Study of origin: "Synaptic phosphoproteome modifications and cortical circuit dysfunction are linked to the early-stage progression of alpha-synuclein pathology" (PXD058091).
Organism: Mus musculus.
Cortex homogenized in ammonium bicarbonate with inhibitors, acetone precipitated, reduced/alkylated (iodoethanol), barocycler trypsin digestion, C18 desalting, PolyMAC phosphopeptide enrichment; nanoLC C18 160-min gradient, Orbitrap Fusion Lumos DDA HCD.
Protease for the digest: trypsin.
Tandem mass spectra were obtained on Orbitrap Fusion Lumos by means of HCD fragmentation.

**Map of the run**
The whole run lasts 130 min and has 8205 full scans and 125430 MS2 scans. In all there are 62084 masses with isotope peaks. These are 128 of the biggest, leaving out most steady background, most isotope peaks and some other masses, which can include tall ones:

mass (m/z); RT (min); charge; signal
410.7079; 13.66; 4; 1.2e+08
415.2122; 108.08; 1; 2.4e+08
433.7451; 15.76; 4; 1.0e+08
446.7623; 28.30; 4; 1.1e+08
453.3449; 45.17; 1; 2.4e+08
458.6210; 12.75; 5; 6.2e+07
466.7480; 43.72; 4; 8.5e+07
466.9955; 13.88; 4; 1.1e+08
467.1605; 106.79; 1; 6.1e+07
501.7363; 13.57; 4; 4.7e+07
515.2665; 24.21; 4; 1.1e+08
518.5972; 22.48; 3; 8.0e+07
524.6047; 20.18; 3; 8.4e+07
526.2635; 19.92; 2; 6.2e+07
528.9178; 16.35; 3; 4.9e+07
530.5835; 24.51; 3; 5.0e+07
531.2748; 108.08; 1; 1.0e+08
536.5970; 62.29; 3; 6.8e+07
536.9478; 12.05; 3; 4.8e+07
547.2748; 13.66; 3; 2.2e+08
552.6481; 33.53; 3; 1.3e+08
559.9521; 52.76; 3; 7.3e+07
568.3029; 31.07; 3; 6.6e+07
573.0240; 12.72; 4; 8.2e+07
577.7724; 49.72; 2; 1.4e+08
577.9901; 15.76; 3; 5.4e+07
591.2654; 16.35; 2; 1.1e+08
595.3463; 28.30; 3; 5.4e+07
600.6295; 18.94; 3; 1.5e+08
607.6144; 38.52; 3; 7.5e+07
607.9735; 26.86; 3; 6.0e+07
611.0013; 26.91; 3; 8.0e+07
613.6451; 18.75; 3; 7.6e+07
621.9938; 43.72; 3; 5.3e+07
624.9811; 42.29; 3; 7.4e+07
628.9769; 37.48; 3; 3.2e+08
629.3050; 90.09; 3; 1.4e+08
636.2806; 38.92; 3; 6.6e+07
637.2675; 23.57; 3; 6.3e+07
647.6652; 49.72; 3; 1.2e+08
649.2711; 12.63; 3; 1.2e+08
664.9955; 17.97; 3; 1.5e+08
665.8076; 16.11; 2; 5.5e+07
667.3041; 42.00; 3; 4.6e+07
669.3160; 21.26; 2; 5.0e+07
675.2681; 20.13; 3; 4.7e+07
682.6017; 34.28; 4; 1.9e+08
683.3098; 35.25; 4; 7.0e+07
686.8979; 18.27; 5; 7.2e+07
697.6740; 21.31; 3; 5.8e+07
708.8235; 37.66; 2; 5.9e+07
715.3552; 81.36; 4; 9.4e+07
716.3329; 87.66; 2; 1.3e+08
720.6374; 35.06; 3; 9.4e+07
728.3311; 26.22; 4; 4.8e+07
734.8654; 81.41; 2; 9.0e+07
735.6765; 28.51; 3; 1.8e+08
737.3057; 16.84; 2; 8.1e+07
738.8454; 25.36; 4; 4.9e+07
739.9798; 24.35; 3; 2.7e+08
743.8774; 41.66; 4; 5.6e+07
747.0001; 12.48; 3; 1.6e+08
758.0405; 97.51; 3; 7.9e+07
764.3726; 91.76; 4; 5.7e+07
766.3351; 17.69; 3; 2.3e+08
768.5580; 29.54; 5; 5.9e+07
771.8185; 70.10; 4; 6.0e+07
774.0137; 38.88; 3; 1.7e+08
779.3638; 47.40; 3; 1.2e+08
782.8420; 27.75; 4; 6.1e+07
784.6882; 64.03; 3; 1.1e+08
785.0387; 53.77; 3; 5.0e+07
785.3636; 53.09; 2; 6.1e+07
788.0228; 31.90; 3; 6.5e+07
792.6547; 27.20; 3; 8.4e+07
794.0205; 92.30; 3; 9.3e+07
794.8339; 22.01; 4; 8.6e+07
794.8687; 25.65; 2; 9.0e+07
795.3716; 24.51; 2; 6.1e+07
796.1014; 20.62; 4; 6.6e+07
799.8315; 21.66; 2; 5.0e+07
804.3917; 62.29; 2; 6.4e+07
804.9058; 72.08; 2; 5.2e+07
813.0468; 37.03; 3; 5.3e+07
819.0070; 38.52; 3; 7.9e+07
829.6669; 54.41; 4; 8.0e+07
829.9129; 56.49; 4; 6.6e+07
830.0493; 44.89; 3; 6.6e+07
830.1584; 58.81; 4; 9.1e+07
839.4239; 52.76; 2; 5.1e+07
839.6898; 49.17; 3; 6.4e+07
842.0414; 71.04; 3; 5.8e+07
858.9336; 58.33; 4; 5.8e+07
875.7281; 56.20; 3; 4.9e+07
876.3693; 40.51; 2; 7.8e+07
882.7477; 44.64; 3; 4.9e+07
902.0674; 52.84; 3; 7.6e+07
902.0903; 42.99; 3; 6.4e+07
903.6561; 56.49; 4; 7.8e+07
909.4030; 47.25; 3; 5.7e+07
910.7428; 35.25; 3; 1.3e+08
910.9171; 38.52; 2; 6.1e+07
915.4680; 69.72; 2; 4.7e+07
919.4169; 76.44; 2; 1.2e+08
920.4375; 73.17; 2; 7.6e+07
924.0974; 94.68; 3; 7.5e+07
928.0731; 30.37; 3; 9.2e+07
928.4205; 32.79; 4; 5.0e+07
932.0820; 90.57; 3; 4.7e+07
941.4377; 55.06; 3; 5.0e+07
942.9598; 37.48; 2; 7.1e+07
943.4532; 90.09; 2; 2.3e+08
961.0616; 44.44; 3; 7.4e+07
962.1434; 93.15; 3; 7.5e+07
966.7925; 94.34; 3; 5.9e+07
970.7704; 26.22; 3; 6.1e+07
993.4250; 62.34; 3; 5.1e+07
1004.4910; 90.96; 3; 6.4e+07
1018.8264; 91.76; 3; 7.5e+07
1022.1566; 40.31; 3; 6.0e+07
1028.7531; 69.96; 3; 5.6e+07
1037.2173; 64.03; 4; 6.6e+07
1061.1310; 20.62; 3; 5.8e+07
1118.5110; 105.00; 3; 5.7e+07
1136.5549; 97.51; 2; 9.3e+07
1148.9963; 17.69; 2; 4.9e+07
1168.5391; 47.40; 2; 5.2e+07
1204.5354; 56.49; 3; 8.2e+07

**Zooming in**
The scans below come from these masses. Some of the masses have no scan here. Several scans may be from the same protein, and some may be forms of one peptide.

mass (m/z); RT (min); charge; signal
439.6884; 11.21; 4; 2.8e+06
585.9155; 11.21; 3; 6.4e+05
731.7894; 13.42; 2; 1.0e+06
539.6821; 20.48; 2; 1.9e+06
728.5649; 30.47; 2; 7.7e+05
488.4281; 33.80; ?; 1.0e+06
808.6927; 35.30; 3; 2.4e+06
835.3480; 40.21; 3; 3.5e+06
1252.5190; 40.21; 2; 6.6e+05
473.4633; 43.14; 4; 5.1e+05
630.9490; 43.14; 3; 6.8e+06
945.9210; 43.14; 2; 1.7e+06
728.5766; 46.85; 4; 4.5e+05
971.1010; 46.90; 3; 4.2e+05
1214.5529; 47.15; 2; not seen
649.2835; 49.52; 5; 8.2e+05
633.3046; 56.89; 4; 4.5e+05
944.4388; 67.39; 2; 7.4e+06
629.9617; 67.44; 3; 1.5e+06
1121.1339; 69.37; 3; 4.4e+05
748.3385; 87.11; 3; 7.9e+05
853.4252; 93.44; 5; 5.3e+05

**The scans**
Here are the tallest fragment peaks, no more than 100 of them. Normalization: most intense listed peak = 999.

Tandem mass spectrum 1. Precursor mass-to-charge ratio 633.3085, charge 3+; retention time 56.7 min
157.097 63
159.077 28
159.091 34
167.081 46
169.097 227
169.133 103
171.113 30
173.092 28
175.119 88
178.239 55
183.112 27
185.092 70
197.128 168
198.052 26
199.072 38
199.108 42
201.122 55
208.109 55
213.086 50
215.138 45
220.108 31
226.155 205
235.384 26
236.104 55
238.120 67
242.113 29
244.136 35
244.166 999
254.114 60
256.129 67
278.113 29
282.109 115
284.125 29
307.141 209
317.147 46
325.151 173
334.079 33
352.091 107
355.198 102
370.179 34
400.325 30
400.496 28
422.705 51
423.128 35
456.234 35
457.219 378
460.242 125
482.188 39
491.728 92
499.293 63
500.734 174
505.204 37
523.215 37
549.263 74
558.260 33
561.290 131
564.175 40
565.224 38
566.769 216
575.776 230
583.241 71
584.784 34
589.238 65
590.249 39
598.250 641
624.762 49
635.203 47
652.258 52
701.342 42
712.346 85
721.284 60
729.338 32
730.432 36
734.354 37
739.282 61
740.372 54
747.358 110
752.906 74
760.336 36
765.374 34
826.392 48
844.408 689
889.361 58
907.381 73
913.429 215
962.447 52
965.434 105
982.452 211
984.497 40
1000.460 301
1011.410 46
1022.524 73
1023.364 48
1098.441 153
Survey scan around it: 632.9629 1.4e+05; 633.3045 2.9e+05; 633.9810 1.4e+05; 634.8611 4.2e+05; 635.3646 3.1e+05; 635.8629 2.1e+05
Labelled peaks: none made
Interpretation: unassigned

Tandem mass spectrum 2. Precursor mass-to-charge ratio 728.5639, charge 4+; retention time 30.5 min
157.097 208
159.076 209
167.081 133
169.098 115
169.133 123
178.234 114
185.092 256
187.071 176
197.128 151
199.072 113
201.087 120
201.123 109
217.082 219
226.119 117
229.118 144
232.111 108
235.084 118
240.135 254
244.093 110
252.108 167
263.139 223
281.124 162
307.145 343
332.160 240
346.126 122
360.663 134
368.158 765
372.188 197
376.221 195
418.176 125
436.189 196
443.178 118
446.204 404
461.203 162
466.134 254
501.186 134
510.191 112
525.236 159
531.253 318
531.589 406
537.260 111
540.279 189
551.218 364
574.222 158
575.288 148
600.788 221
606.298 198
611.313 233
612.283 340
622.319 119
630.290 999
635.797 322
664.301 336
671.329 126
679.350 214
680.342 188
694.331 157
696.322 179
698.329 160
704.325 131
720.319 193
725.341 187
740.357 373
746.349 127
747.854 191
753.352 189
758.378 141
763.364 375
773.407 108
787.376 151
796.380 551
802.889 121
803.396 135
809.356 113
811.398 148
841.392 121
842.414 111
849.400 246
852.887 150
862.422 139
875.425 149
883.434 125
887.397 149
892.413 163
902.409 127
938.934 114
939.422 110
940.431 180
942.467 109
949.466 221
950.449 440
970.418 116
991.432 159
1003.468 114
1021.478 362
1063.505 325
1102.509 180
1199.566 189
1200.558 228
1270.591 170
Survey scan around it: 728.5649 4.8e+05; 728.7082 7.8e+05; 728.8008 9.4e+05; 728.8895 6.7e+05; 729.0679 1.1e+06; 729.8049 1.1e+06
Labelled peaks: b2-NH3 235.08, b2 252.11, y2 307.15, b6-H3PO4^2 360.66, y3-H2O 418.18, y3 436.19, b8-H3PO4^2 461.20, b8-H2O^2 501.19, b8^2 510.19, b9-H3PO4^2 525.24, b4 537.26, y4 551.22, b9^2 574.22, y10^2 600.79, y5 664.30, b6-H3PO4 720.32, y6-NH3 746.35, y13^2 753.35, y6 763.36, y14^2 802.89, y14^2 M+1 803.40, y7 862.42, y8 949.47, y9 1063.51, y10 1200.56
Interpretation: NHRES[Phospho]NSNQC[Carbamidomethyl]VYAAHNSVVIDEC[Carbamidomethyl]K
Reliability: high
Alternative assignments: NHRESNS[Phospho]NQC[Carbamidomethyl]VYAAHNSVVIDEC[Carbamidomethyl]K [very low]
Too few site-determining ions to place the modification firmly.

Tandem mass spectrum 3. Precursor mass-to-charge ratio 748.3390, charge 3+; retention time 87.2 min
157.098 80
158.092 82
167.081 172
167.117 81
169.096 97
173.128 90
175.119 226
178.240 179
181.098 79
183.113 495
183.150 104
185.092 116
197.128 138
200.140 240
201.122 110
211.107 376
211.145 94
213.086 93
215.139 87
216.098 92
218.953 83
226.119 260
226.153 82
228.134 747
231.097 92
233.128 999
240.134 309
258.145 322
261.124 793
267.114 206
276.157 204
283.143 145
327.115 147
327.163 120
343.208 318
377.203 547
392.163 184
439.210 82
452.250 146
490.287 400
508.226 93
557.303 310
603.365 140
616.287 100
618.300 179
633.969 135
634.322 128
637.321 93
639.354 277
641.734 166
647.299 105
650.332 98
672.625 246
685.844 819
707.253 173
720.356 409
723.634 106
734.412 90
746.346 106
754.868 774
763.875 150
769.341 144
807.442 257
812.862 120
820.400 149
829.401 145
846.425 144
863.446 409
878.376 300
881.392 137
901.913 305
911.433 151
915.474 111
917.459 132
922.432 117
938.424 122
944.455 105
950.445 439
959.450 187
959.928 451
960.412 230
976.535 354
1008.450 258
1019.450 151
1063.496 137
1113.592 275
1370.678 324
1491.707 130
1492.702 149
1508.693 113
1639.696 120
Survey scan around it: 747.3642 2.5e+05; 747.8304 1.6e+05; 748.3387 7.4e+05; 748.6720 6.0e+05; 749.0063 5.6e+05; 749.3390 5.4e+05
Labelled peaks: a2 200.14, b2-NH3 211.11, b2 228.13, y2-H2O 258.15, y2 276.16, y3 377.20, int(PYM) 392.16, y4 490.29, y9^2 557.30, y5 603.37, y10^2 637.32, y16^3 672.63, y11^2 685.84, y12-H3PO4^2 720.36, y6 734.41, y13-H3PO4^2 763.88, y12^2 769.34, y13^2 812.86, y14-H3PO4^2 829.40, y7-NH3 846.43, y7 863.45, y14^2 878.38, y16-H3PO4^2 959.45, y15^2 959.93, y8 976.54, y16^2 1008.45, y9 1113.59, y11 1370.68
Interpretation: INPYMSS[Phospho]PC[Carbamidomethyl]HIEMILTEK
Reliability: very high

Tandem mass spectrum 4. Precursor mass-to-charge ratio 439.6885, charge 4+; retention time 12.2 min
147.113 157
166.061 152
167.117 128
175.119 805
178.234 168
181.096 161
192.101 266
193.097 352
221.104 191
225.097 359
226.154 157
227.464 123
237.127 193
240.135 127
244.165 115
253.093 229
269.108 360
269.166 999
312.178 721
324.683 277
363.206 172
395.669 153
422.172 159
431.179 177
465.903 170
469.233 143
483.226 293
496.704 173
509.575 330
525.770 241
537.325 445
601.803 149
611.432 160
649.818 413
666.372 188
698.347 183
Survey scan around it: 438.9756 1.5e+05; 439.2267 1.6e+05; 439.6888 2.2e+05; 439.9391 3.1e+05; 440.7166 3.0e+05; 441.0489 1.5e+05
Labelled peaks: y1 175.12, int(SH) 225.10, int(PK) 226.15, int(HD) 253.09, b2 269.11, y4^2 269.17, y2 312.18, y5-H2O^2 324.68, b7-H3PO4^2 395.67, y8-H3PO4^2 469.23, b9-H3PO4^2 496.70, y9-H3PO4^2 525.77, y4 537.33, y5 666.37
Interpretation: MHDSHLS[Phospho]SDEPKHR
Reliability: moderate
Alternative assignments: MHDSHLSS[Phospho]DEPKHR [very low]
Too few site-determining ions to place the modification firmly.

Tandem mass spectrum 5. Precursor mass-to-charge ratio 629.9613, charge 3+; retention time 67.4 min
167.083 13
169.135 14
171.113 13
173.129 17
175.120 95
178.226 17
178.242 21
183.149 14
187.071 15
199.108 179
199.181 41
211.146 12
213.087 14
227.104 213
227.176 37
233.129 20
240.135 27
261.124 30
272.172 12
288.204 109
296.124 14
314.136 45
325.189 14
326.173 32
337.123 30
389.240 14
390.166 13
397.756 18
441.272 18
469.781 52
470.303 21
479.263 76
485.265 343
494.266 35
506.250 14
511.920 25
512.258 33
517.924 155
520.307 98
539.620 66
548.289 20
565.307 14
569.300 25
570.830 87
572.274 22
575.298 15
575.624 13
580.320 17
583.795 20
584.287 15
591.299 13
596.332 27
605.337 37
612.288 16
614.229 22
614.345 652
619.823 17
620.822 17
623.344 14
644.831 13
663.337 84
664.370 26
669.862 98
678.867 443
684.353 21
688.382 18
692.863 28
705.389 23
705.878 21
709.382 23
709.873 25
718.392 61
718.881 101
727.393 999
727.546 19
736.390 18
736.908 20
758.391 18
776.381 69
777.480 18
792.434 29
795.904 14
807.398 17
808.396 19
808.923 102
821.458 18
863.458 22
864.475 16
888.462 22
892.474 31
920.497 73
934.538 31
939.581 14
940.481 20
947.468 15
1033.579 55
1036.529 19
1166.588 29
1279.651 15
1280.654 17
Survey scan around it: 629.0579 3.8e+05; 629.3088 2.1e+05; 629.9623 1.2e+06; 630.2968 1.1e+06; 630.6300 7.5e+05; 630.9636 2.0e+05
Labelled peaks: y1 175.12, int(PE-CO) 199.11, int(PE) 227.10, int(YP-CO) 233.13, int(YP) 261.12, y2 288.20, int(PES-H2O) 296.12, int(PES) 314.14, b2 337.12, int(YPE) 390.17, y7-H3PO4^2 397.76, y8-H3PO4^2 441.27, y9-H3PO4^2 469.78, y4-H3PO4 470.30, y14^3 517.92, y10-H3PO4^2 520.31, y10^2 569.30, y11-H3PO4^2 570.83, y12-H3PO4^2 614.35, y11^2 619.82, y12^2 663.34, y13-H3PO4^2 678.87, y14-H3PO4^2 727.39, y14^2 776.38, b15-H3PO4^2 808.40, y15-H3PO4^2 808.92, y7 892.47, y9 1036.53
Interpretation: [Acetyl]-MYPESTTGSPARLS[Phospho]LR
Reliability: high
Looks chimeric with: LLLGAGAVAYGVR [z=2] - b2 227.18, y5 565.31, y8 792.43, y10 920.50, y11 1033.58

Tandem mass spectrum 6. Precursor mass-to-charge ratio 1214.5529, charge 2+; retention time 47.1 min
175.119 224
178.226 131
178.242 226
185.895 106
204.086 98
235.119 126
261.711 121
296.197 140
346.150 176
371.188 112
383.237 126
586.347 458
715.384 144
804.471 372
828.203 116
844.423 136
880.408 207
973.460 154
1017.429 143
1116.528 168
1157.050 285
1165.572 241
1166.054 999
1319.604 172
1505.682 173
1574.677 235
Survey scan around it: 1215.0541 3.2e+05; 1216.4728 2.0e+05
Labelled peaks: y1 175.12, b3-H2O 296.20, y4 586.35, y5 715.38, y6 844.42, y15-H3PO4^2 880.41, y7 973.46, y10 1319.60, y12 1505.68, y13-H3PO4 1574.68
Interpretation: VTLAANGKS[Phospho]ADC[Carbamidomethyl]SVEEEPWKR selected as M+1
Reliability: moderate

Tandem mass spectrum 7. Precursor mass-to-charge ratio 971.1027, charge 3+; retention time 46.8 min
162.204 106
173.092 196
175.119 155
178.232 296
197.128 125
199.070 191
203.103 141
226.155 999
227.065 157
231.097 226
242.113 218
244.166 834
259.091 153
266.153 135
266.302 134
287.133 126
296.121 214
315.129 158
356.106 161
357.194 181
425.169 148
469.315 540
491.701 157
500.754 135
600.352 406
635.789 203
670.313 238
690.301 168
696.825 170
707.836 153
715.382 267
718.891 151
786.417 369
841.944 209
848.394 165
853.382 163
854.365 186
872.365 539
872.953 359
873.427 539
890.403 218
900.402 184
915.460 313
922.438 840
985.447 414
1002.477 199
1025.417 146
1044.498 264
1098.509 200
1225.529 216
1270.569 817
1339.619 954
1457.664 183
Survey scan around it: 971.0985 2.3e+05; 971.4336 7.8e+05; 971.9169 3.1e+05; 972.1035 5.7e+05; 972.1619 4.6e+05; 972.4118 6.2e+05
Labelled peaks: y2-H2O 226.16, y2 244.17, a3 287.13, b3 315.13, int(MPK) 357.19, y4 469.32, y5 600.35, y12-H3PO4^2 670.31, y6 715.38, y7 786.42, b8-NH3 872.37, y8 915.46, b9-NH3 985.45, b9 1002.48, y9 1044.50, y12-H3PO4 1339.62, b13-NH3 1457.66
Interpretation: QADSETKEIITEEPS[Phospho]EEEADMPKPK
Reliability: high

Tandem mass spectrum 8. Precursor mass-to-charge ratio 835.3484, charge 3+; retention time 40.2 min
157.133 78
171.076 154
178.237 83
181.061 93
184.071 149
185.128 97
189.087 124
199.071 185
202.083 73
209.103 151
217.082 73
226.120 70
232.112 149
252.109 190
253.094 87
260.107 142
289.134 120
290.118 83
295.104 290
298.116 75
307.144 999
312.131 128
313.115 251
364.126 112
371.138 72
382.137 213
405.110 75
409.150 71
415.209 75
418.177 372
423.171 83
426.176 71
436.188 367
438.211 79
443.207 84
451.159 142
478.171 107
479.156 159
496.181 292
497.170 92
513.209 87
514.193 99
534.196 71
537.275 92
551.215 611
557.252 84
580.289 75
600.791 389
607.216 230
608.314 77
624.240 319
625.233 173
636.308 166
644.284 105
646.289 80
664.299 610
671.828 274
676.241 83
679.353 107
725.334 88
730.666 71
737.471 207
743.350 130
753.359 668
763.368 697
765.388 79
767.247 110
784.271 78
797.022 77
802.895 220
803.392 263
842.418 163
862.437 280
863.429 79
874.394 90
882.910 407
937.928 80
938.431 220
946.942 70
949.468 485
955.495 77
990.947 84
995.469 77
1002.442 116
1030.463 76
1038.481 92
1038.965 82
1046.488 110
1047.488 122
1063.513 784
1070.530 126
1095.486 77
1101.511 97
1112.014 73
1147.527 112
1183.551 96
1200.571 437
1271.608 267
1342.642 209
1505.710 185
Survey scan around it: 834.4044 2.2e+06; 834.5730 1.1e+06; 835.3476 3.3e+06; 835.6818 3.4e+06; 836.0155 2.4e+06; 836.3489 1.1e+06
Compared with scan 2, the neutral mass is about 407.20 Da lighter. Shared peaks include that scan's y6, y7, y8, y9, y10, y10^2, y13^2 and y14^2.
Labelled peaks: int(SN-H2O) 184.07, a2 189.09, b2-H2O 199.07, int(SN) 202.08, int(AH) 209.10, b2 217.08, int(C[Carbamidomethyl]V-CO) 232.11, int(HN) 252.11, int(C[Carbamidomethyl]V) 260.11, y2-H2O 289.13, y2-NH3 290.12, y2 307.14, b3-H2O 313.12, int(DEC[Carbamidomethyl]) 405.11, y3-H2O 418.18, int(C[Carbamidomethyl]VY) 423.17, y3 436.19, int(HNSV) 438.21, int(YAAH) 443.21, b5-H3PO4 514.19, y4 551.22, y10^2 600.79, y11^2 636.31, y5-H2O 646.29, y5 664.30, y12^2 671.83, y13^2 753.36, y6 763.37, y14^2 802.90, y14^2 M+1 803.39, y7 862.44, y15-NH3^2 874.39, y15^2 882.91, y16-H2O^2 937.93, y16-NH3^2 938.43, y16^2 946.94, y8 949.47, y9-NH3 1046.49, y9-NH3 M+1 1047.49, y9 1063.51, y19-H3PO4^2 1095.49, y10-NH3 1183.55, y10 1200.57, y11 1271.61, y12 1342.64, y13 1505.71
Interpretation: ESNS[Phospho]NQC[Carbamidomethyl]VYAAHNSVVIDEC[Carbamidomethyl]K
Reliability: high
Alternative assignments: ES[Phospho]NSNQC[Carbamidomethyl]VYAAHNSVVIDEC[Carbamidomethyl]K [very low]
Too few site-determining ions to place the modification firmly.

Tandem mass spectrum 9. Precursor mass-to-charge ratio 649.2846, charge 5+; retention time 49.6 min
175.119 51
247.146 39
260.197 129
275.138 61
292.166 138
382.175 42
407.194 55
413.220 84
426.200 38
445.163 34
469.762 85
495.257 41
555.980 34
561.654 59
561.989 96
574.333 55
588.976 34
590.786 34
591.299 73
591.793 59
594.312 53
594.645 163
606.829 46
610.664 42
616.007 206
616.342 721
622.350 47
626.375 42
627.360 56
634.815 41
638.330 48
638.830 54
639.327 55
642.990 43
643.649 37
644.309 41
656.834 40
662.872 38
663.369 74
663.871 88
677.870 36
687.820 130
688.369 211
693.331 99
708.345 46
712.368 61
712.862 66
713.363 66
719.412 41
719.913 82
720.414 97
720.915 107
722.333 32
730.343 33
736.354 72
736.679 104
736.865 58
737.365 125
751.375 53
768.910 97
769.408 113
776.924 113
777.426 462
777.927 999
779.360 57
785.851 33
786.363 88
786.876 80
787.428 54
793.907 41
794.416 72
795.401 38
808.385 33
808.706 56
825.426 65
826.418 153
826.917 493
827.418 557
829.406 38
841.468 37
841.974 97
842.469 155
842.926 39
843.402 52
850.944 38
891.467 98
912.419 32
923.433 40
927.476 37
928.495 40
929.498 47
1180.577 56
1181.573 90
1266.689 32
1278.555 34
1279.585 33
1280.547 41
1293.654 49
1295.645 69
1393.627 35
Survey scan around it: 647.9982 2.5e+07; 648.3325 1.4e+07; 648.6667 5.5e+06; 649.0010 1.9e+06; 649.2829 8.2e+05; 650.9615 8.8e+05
Labelled peaks: y1 175.12, y7^2 413.22, b8-H2O^2 445.16, y8^2 469.76, y5 574.33, y11^2 591.30, y12^2 634.82, y17^3 644.31, y6 688.37, y18^3 693.33, b7-H3PO4 722.33, y19^3 736.35, y20^3 779.36, y7 825.43
Interpretation: KS[Phospho]HSANDSEEFFREDDSGADLHNATNLR
Reliability: low
Alternative assignments: KSHS[Phospho]ANDSEEFFREDDSGADLHNATNLR [very low]; KSHSANDS[Phospho]EEFFREDDSGADLHNATNLR [very low]
Too few site-determining ions to place the modification firmly.

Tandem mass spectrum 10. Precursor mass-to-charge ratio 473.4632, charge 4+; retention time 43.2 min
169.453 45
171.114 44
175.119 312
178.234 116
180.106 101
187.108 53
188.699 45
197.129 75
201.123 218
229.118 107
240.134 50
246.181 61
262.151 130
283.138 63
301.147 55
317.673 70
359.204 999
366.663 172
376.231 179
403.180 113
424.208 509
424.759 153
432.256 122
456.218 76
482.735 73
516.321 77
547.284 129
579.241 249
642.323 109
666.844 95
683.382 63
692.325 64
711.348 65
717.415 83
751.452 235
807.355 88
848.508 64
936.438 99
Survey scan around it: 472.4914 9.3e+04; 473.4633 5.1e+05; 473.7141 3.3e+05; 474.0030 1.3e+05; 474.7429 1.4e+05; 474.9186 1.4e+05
Labelled peaks: y1 175.12, y3^2 180.11, int(DL-CO) 201.12, int(DL) 229.12, y2 262.15, b3-H2O 283.14, b3 301.15, y3 359.20, y4-H2O 456.22, b5 579.24, y6 642.32, b6 692.33, y7-H3PO4 711.35, b7 807.36
Interpretation: DGKYDLDFKS[Phospho]PADPSR
Reliability: very high

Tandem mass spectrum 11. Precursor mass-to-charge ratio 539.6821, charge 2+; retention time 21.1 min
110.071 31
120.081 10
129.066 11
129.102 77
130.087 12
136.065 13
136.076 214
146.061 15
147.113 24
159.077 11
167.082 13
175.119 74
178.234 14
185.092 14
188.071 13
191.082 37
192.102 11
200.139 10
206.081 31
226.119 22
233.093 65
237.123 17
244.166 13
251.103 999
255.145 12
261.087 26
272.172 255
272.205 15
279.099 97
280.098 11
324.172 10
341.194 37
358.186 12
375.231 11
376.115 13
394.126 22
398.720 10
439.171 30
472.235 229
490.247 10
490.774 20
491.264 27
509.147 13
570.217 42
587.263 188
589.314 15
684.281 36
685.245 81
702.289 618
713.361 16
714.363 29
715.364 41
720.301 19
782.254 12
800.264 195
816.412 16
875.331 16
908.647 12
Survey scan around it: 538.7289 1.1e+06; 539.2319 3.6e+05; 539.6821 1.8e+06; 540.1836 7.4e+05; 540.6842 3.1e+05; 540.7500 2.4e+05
Labelled peaks: Y immonium 136.08, y1 175.12, a2 251.10, y2-NH3 255.15, b2-H2O 261.09, y2 272.17, b2 279.10, y3-H3PO4 341.19, b3-H2O 376.12, b3 394.13, y3 439.17, y4-H3PO4 472.24, b4 509.15, y4 570.22, y5-H3PO4 587.26, y5 685.25, y6-H3PO4 702.29, y6-H2O 782.25, y6 800.26
Interpretation: DYDDMS[Phospho]PR
Reliability: very high

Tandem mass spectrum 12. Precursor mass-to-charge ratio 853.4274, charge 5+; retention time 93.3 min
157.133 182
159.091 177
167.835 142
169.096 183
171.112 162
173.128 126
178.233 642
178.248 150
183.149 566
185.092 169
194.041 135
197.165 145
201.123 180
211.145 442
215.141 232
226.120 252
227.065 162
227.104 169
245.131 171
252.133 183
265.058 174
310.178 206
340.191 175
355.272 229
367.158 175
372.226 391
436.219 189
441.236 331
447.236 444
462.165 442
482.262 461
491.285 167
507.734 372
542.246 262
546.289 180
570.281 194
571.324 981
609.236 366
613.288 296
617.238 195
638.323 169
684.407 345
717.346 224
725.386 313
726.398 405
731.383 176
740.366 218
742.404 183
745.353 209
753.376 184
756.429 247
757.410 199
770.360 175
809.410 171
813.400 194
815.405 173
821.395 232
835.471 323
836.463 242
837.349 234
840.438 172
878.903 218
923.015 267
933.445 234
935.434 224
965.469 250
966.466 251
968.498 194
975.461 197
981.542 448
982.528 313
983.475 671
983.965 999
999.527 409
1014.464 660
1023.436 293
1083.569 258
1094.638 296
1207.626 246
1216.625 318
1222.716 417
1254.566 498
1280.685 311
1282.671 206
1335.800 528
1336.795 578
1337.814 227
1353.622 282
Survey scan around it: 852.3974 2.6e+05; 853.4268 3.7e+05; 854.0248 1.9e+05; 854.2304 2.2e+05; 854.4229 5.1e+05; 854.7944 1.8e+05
Labelled peaks: y2 310.18, b3 355.27, y3 447.24, b9^2 491.29, y12^2 770.36, y7 965.47, y7 M+1 966.47, y26^3 1014.46, y16^2 1023.44, b10 1094.64, b11 1222.72, y9 1254.57, b12 1335.80, b12 M+1 1336.80, y10 1353.62
Interpretation: KIIPTLEEGLQLPSPTATSQLPLES[Phospho]DAVEC[Carbamidomethyl]LNYQHYK
Reliability: very low
Alternative assignments: KIIPTLEEGLQLPS[Phospho]PTATSQLPLESDAVEC[Carbamidomethyl]LNYQHYK [very low]; KIIPTLEEGLQLPSPTATSQLPLESDAVEC[Carbamidomethyl]LNY[Phospho]QHYK [very low]; KIIPTLEEGLQLPSPTATS[Phospho]QLPLESDAVEC[Carbamidomethyl]LNYQHYK [very low]
Too few site-determining ions to place the modification firmly.

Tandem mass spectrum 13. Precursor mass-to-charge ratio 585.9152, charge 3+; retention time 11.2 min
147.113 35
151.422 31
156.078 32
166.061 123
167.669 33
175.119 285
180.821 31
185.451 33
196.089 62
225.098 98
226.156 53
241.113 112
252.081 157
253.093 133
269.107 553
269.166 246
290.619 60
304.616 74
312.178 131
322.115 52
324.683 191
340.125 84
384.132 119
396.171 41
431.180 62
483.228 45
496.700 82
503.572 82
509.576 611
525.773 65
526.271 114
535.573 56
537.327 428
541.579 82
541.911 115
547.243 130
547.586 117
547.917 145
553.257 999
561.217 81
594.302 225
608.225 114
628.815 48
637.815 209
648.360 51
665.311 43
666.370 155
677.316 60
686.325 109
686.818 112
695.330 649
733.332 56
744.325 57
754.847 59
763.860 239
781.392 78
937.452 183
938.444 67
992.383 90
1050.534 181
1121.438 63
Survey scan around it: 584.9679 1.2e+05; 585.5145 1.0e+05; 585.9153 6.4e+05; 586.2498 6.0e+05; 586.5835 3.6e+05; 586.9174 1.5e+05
Labelled peaks: y1 175.12, int(SH) 225.10, int(PK) 226.16, a2 241.11, int(HD) 253.09, b2 269.11, y4^2 269.17, b5^2 304.62, y2 312.18, int(HDS-H2O) 322.12, y5-H2O^2 324.68, int(HDS) 340.13, b3 384.13, b9-H3PO4^2 496.70, y9-H3PO4^2 525.77, y4 537.33, parent-H3PO4^3 553.26, b10-H3PO4^2 561.22, y10-H3PO4^2 594.30, b5 608.23, y11-H3PO4^2 637.82, y5-H2O 648.36, y5 666.37, y12-H3PO4^2 695.33, y12^2 744.33, y13-H3PO4^2 763.86, y6 781.39, y8-H3PO4 937.45, b9-H3PO4 992.38, y9-H3PO4 1050.53, b10-H3PO4 1121.44
Interpretation: MHDSHLSS[Phospho]DEPKHR
Reliability: low
Alternative assignments: MHDSHLS[Phospho]SDEPKHR [low]
Too few site-determining ions to place the modification firmly.

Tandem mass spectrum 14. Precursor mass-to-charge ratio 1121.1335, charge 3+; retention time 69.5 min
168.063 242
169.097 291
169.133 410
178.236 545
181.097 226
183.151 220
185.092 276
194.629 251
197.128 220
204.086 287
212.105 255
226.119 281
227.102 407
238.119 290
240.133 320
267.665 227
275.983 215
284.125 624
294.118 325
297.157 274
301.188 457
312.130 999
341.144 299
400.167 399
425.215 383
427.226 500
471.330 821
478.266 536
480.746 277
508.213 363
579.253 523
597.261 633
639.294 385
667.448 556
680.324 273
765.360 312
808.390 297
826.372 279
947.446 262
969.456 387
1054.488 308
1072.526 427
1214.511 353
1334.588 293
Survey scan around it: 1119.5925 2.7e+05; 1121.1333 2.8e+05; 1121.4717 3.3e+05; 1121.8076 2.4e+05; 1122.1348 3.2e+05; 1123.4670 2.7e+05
Labelled peaks: b3 212.11, int(GPA) 226.12, int(AAP) 240.13, int(GPE) 284.13, int(GAAP) 297.16, y3 301.19, b4 341.14, int(AAPC[Carbamidomethyl]) 400.17, y5-H3PO4 427.23, b7-H2O 508.21, b8-H2O 579.25, b8 597.26, b10 765.36, y8-H3PO4 826.37, y10-H3PO4 1054.49, y24-H3PO4^2 1214.51
Interpretation: GGPEGGAAPAAPC[Carbamidomethyl]AAGSGPADTEMEEVFDHGS[Phospho]PGK
Reliability: high

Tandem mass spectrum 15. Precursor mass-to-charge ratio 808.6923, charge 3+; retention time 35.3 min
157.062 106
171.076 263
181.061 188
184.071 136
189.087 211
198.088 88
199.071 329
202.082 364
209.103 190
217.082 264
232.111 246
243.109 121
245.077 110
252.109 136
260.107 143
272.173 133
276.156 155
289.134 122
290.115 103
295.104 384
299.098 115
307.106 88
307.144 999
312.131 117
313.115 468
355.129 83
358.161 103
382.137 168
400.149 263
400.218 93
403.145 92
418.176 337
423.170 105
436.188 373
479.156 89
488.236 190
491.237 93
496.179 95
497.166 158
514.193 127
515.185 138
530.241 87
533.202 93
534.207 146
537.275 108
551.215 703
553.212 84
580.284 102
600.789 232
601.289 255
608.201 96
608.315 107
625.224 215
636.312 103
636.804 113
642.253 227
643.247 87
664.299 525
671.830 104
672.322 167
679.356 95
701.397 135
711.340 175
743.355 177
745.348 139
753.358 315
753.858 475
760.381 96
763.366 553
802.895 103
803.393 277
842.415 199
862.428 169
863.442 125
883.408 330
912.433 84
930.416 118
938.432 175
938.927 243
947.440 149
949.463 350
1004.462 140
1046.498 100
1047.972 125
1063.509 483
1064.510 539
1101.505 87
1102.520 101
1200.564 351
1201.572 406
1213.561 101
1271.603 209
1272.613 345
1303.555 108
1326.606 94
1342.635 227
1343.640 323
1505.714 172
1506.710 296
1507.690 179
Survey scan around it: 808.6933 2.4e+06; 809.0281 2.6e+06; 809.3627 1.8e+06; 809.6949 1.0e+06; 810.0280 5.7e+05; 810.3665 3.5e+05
Against scan 8, this peptide measures about 79.97 Da lighter. The peaks in common include that scan's y10^2, y11, y11^2, y12, y12^2, y13, y13^2 and y14^2.
Labelled peaks: int(SN-H2O) 184.07, a2 189.09, b2-H2O 199.07, int(SN) 202.08, int(AH) 209.10, b2 217.08, int(C[Carbamidomethyl]V-CO) 232.11, int(NQ) 243.11, int(DE) 245.08, int(HN) 252.11, int(C[Carbamidomethyl]V) 260.11, y2-H2O 289.13, y2-NH3 290.12, y2 307.14, b3-H2O 313.12, int(IDE) 358.16, b4-H2O 400.15, int(NSVV) 400.22, y3-H2O 418.18, int(C[Carbamidomethyl]VY) 423.17, y3 436.19, b5-H2O 514.19, y4-H2O 533.20, y4 551.22, y10^2 600.79, y10^2 M+1 601.29, y11^2 636.31, b6-H2O 642.25, y5 664.30, y12^2 671.83, y6-H2O 745.35, y13^2 753.36, y13^2 M+1 753.86, y6 763.37, y14^2 802.90, y7 862.43, y16-NH3^2 938.43, y16-NH3^2 M+1 938.93, y8 949.46, y9-NH3 1046.50, y9 1063.51, y9 M+1 1064.51, y10 1200.56, y10 M+1 1201.57, y11 1271.60, y12 1342.64, y12 M+1 1343.64, y13 1505.71, y13 M+1 1506.71
Interpretation: ESNSNQC[Carbamidomethyl]VYAAHNSVVIDEC[Carbamidomethyl]K
Reliability: very high

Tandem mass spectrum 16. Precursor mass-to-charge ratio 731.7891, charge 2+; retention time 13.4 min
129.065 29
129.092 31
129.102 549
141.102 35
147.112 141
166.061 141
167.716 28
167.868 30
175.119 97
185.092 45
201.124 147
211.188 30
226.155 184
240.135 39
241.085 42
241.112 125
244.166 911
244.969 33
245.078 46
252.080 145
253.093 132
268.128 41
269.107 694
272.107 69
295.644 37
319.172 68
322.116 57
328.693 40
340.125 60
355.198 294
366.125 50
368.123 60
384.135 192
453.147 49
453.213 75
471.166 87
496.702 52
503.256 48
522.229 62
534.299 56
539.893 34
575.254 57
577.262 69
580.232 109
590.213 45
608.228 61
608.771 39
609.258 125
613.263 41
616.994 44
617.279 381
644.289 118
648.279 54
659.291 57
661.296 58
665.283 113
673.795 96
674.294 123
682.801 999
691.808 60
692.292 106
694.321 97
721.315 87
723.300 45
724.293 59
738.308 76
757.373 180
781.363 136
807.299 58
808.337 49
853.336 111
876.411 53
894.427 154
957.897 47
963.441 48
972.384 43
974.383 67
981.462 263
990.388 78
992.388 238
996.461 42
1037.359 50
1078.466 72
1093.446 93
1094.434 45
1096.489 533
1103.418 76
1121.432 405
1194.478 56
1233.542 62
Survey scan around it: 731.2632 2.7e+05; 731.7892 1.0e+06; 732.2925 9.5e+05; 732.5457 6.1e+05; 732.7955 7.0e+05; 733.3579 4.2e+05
Labelled peaks: y1-H2O 129.10, y1 147.11, int(LS) 201.12, y2-H2O 226.16, a2 241.11, y2 244.17, int(DE) 245.08, int(HD) 253.09, b2 269.11, int(HDS-H2O) 322.12, int(HDS) 340.13, y3-H2O 355.20, b3-H2O 366.13, int(LSS[Phospho]) 368.12, b3 384.14, b4-H2O 453.15, int(DSHL) 453.21, b4 471.17, y8^2 496.70, a5 580.23, b5-H2O 590.21, b5 608.23, y11-H3PO4^2 617.28, y6-H3PO4 644.29, parent-H3PO4^2 682.80, b6 721.32, y7-H3PO4 757.37, b7 808.34, y8-H3PO4 894.43, y8-H2O 974.38, y9-H3PO4 981.46, b9-H3PO4 992.39, y10-H3PO4 1096.49, b10-H3PO4 1121.43, y10 1194.48, y11-H3PO4 1233.54
Interpretation: MHDSHLSS[Phospho]DEPK
Reliability: moderate
Alternative assignments: MHDSHLS[Phospho]SDEPK [very low]
Too few site-determining ions to place the modification firmly.

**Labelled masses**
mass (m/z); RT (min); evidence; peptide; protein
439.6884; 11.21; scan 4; MHDSHLS[Phospho]SDEPKHR (site uncertain); Slc1a2
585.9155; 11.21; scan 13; MHDSHLSS[Phospho]DEPKHR (site uncertain); Slc1a2
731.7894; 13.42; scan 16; MHDSHLSS[Phospho]DEPK (site uncertain); Slc1a2
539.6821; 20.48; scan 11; DYDDMS[Phospho]PR; Hnrnpk
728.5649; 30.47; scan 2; NHRES[Phospho]NSNQC[Carbamidomethyl]VYAAHNSVVIDEC[Carbamidomethyl]K (site uncertain); Slc1a2
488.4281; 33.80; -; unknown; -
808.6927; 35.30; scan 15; ESNSNQC[Carbamidomethyl]VYAAHNSVVIDEC[Carbamidomethyl]K; Slc1a2
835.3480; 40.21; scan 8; ESNS[Phospho]NQC[Carbamidomethyl]VYAAHNSVVIDEC[Carbamidomethyl]K (site uncertain); Slc1a2
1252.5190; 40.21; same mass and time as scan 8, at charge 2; ESNS[Phospho]NQC[Carbamidomethyl]VYAAHNSVVIDEC[Carbamidomethyl]K (site uncertain); Slc1a2
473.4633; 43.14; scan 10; DGKYDLDFKS[Phospho]PADPSR; Eno2
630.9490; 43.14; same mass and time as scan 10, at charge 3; DGKYDLDFKS[Phospho]PADPSR; Eno2
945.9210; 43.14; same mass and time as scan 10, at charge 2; DGKYDLDFKS[Phospho]PADPSR; Eno2
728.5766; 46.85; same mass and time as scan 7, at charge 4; QADSETKEIITEEPS[Phospho]EEEADMPKPK; Ddx21
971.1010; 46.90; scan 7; QADSETKEIITEEPS[Phospho]EEEADMPKPK; Ddx21
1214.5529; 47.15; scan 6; VTLAANGKS[Phospho]ADC[Carbamidomethyl]SVEEEPWKR selected as M+1 (uncertain); Slc1a2, if the peptide is right
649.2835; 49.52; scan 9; KS[Phospho]HSANDSEEFFREDDSGADLHNATNLR (site uncertain); Uncharacterized protein KIAA0930 homolog (Q3UE31)
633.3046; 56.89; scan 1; unknown; -
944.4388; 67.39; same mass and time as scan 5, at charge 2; [Acetyl]-MYPESTTGSPARLS[Phospho]LR; Kcnab2
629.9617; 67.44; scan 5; [Acetyl]-MYPESTTGSPARLS[Phospho]LR; Kcnab2
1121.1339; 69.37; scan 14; GGPEGGAAPAAPC[Carbamidomethyl]AAGSGPADTEMEEVFDHGS[Phospho]PGK; Smarca5
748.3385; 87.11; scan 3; INPYMSS[Phospho]PC[Carbamidomethyl]HIEMILTEK; Rpl17
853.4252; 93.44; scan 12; KIIPTLEEGLQLPSPTATSQLPLES[Phospho]DAVEC[Carbamidomethyl]LNYQHYK (only a guess); Hnrnpk, if the peptide is right

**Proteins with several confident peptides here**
- Scans 2, 4, 8, 13, 15 and 16: 4 peptides of Excitatory amino acid transporter 2 (Slc1a2, P43006). These scans cover residues 18-31 and 526-549 of its 572 residues. Scan 6 may belong here too.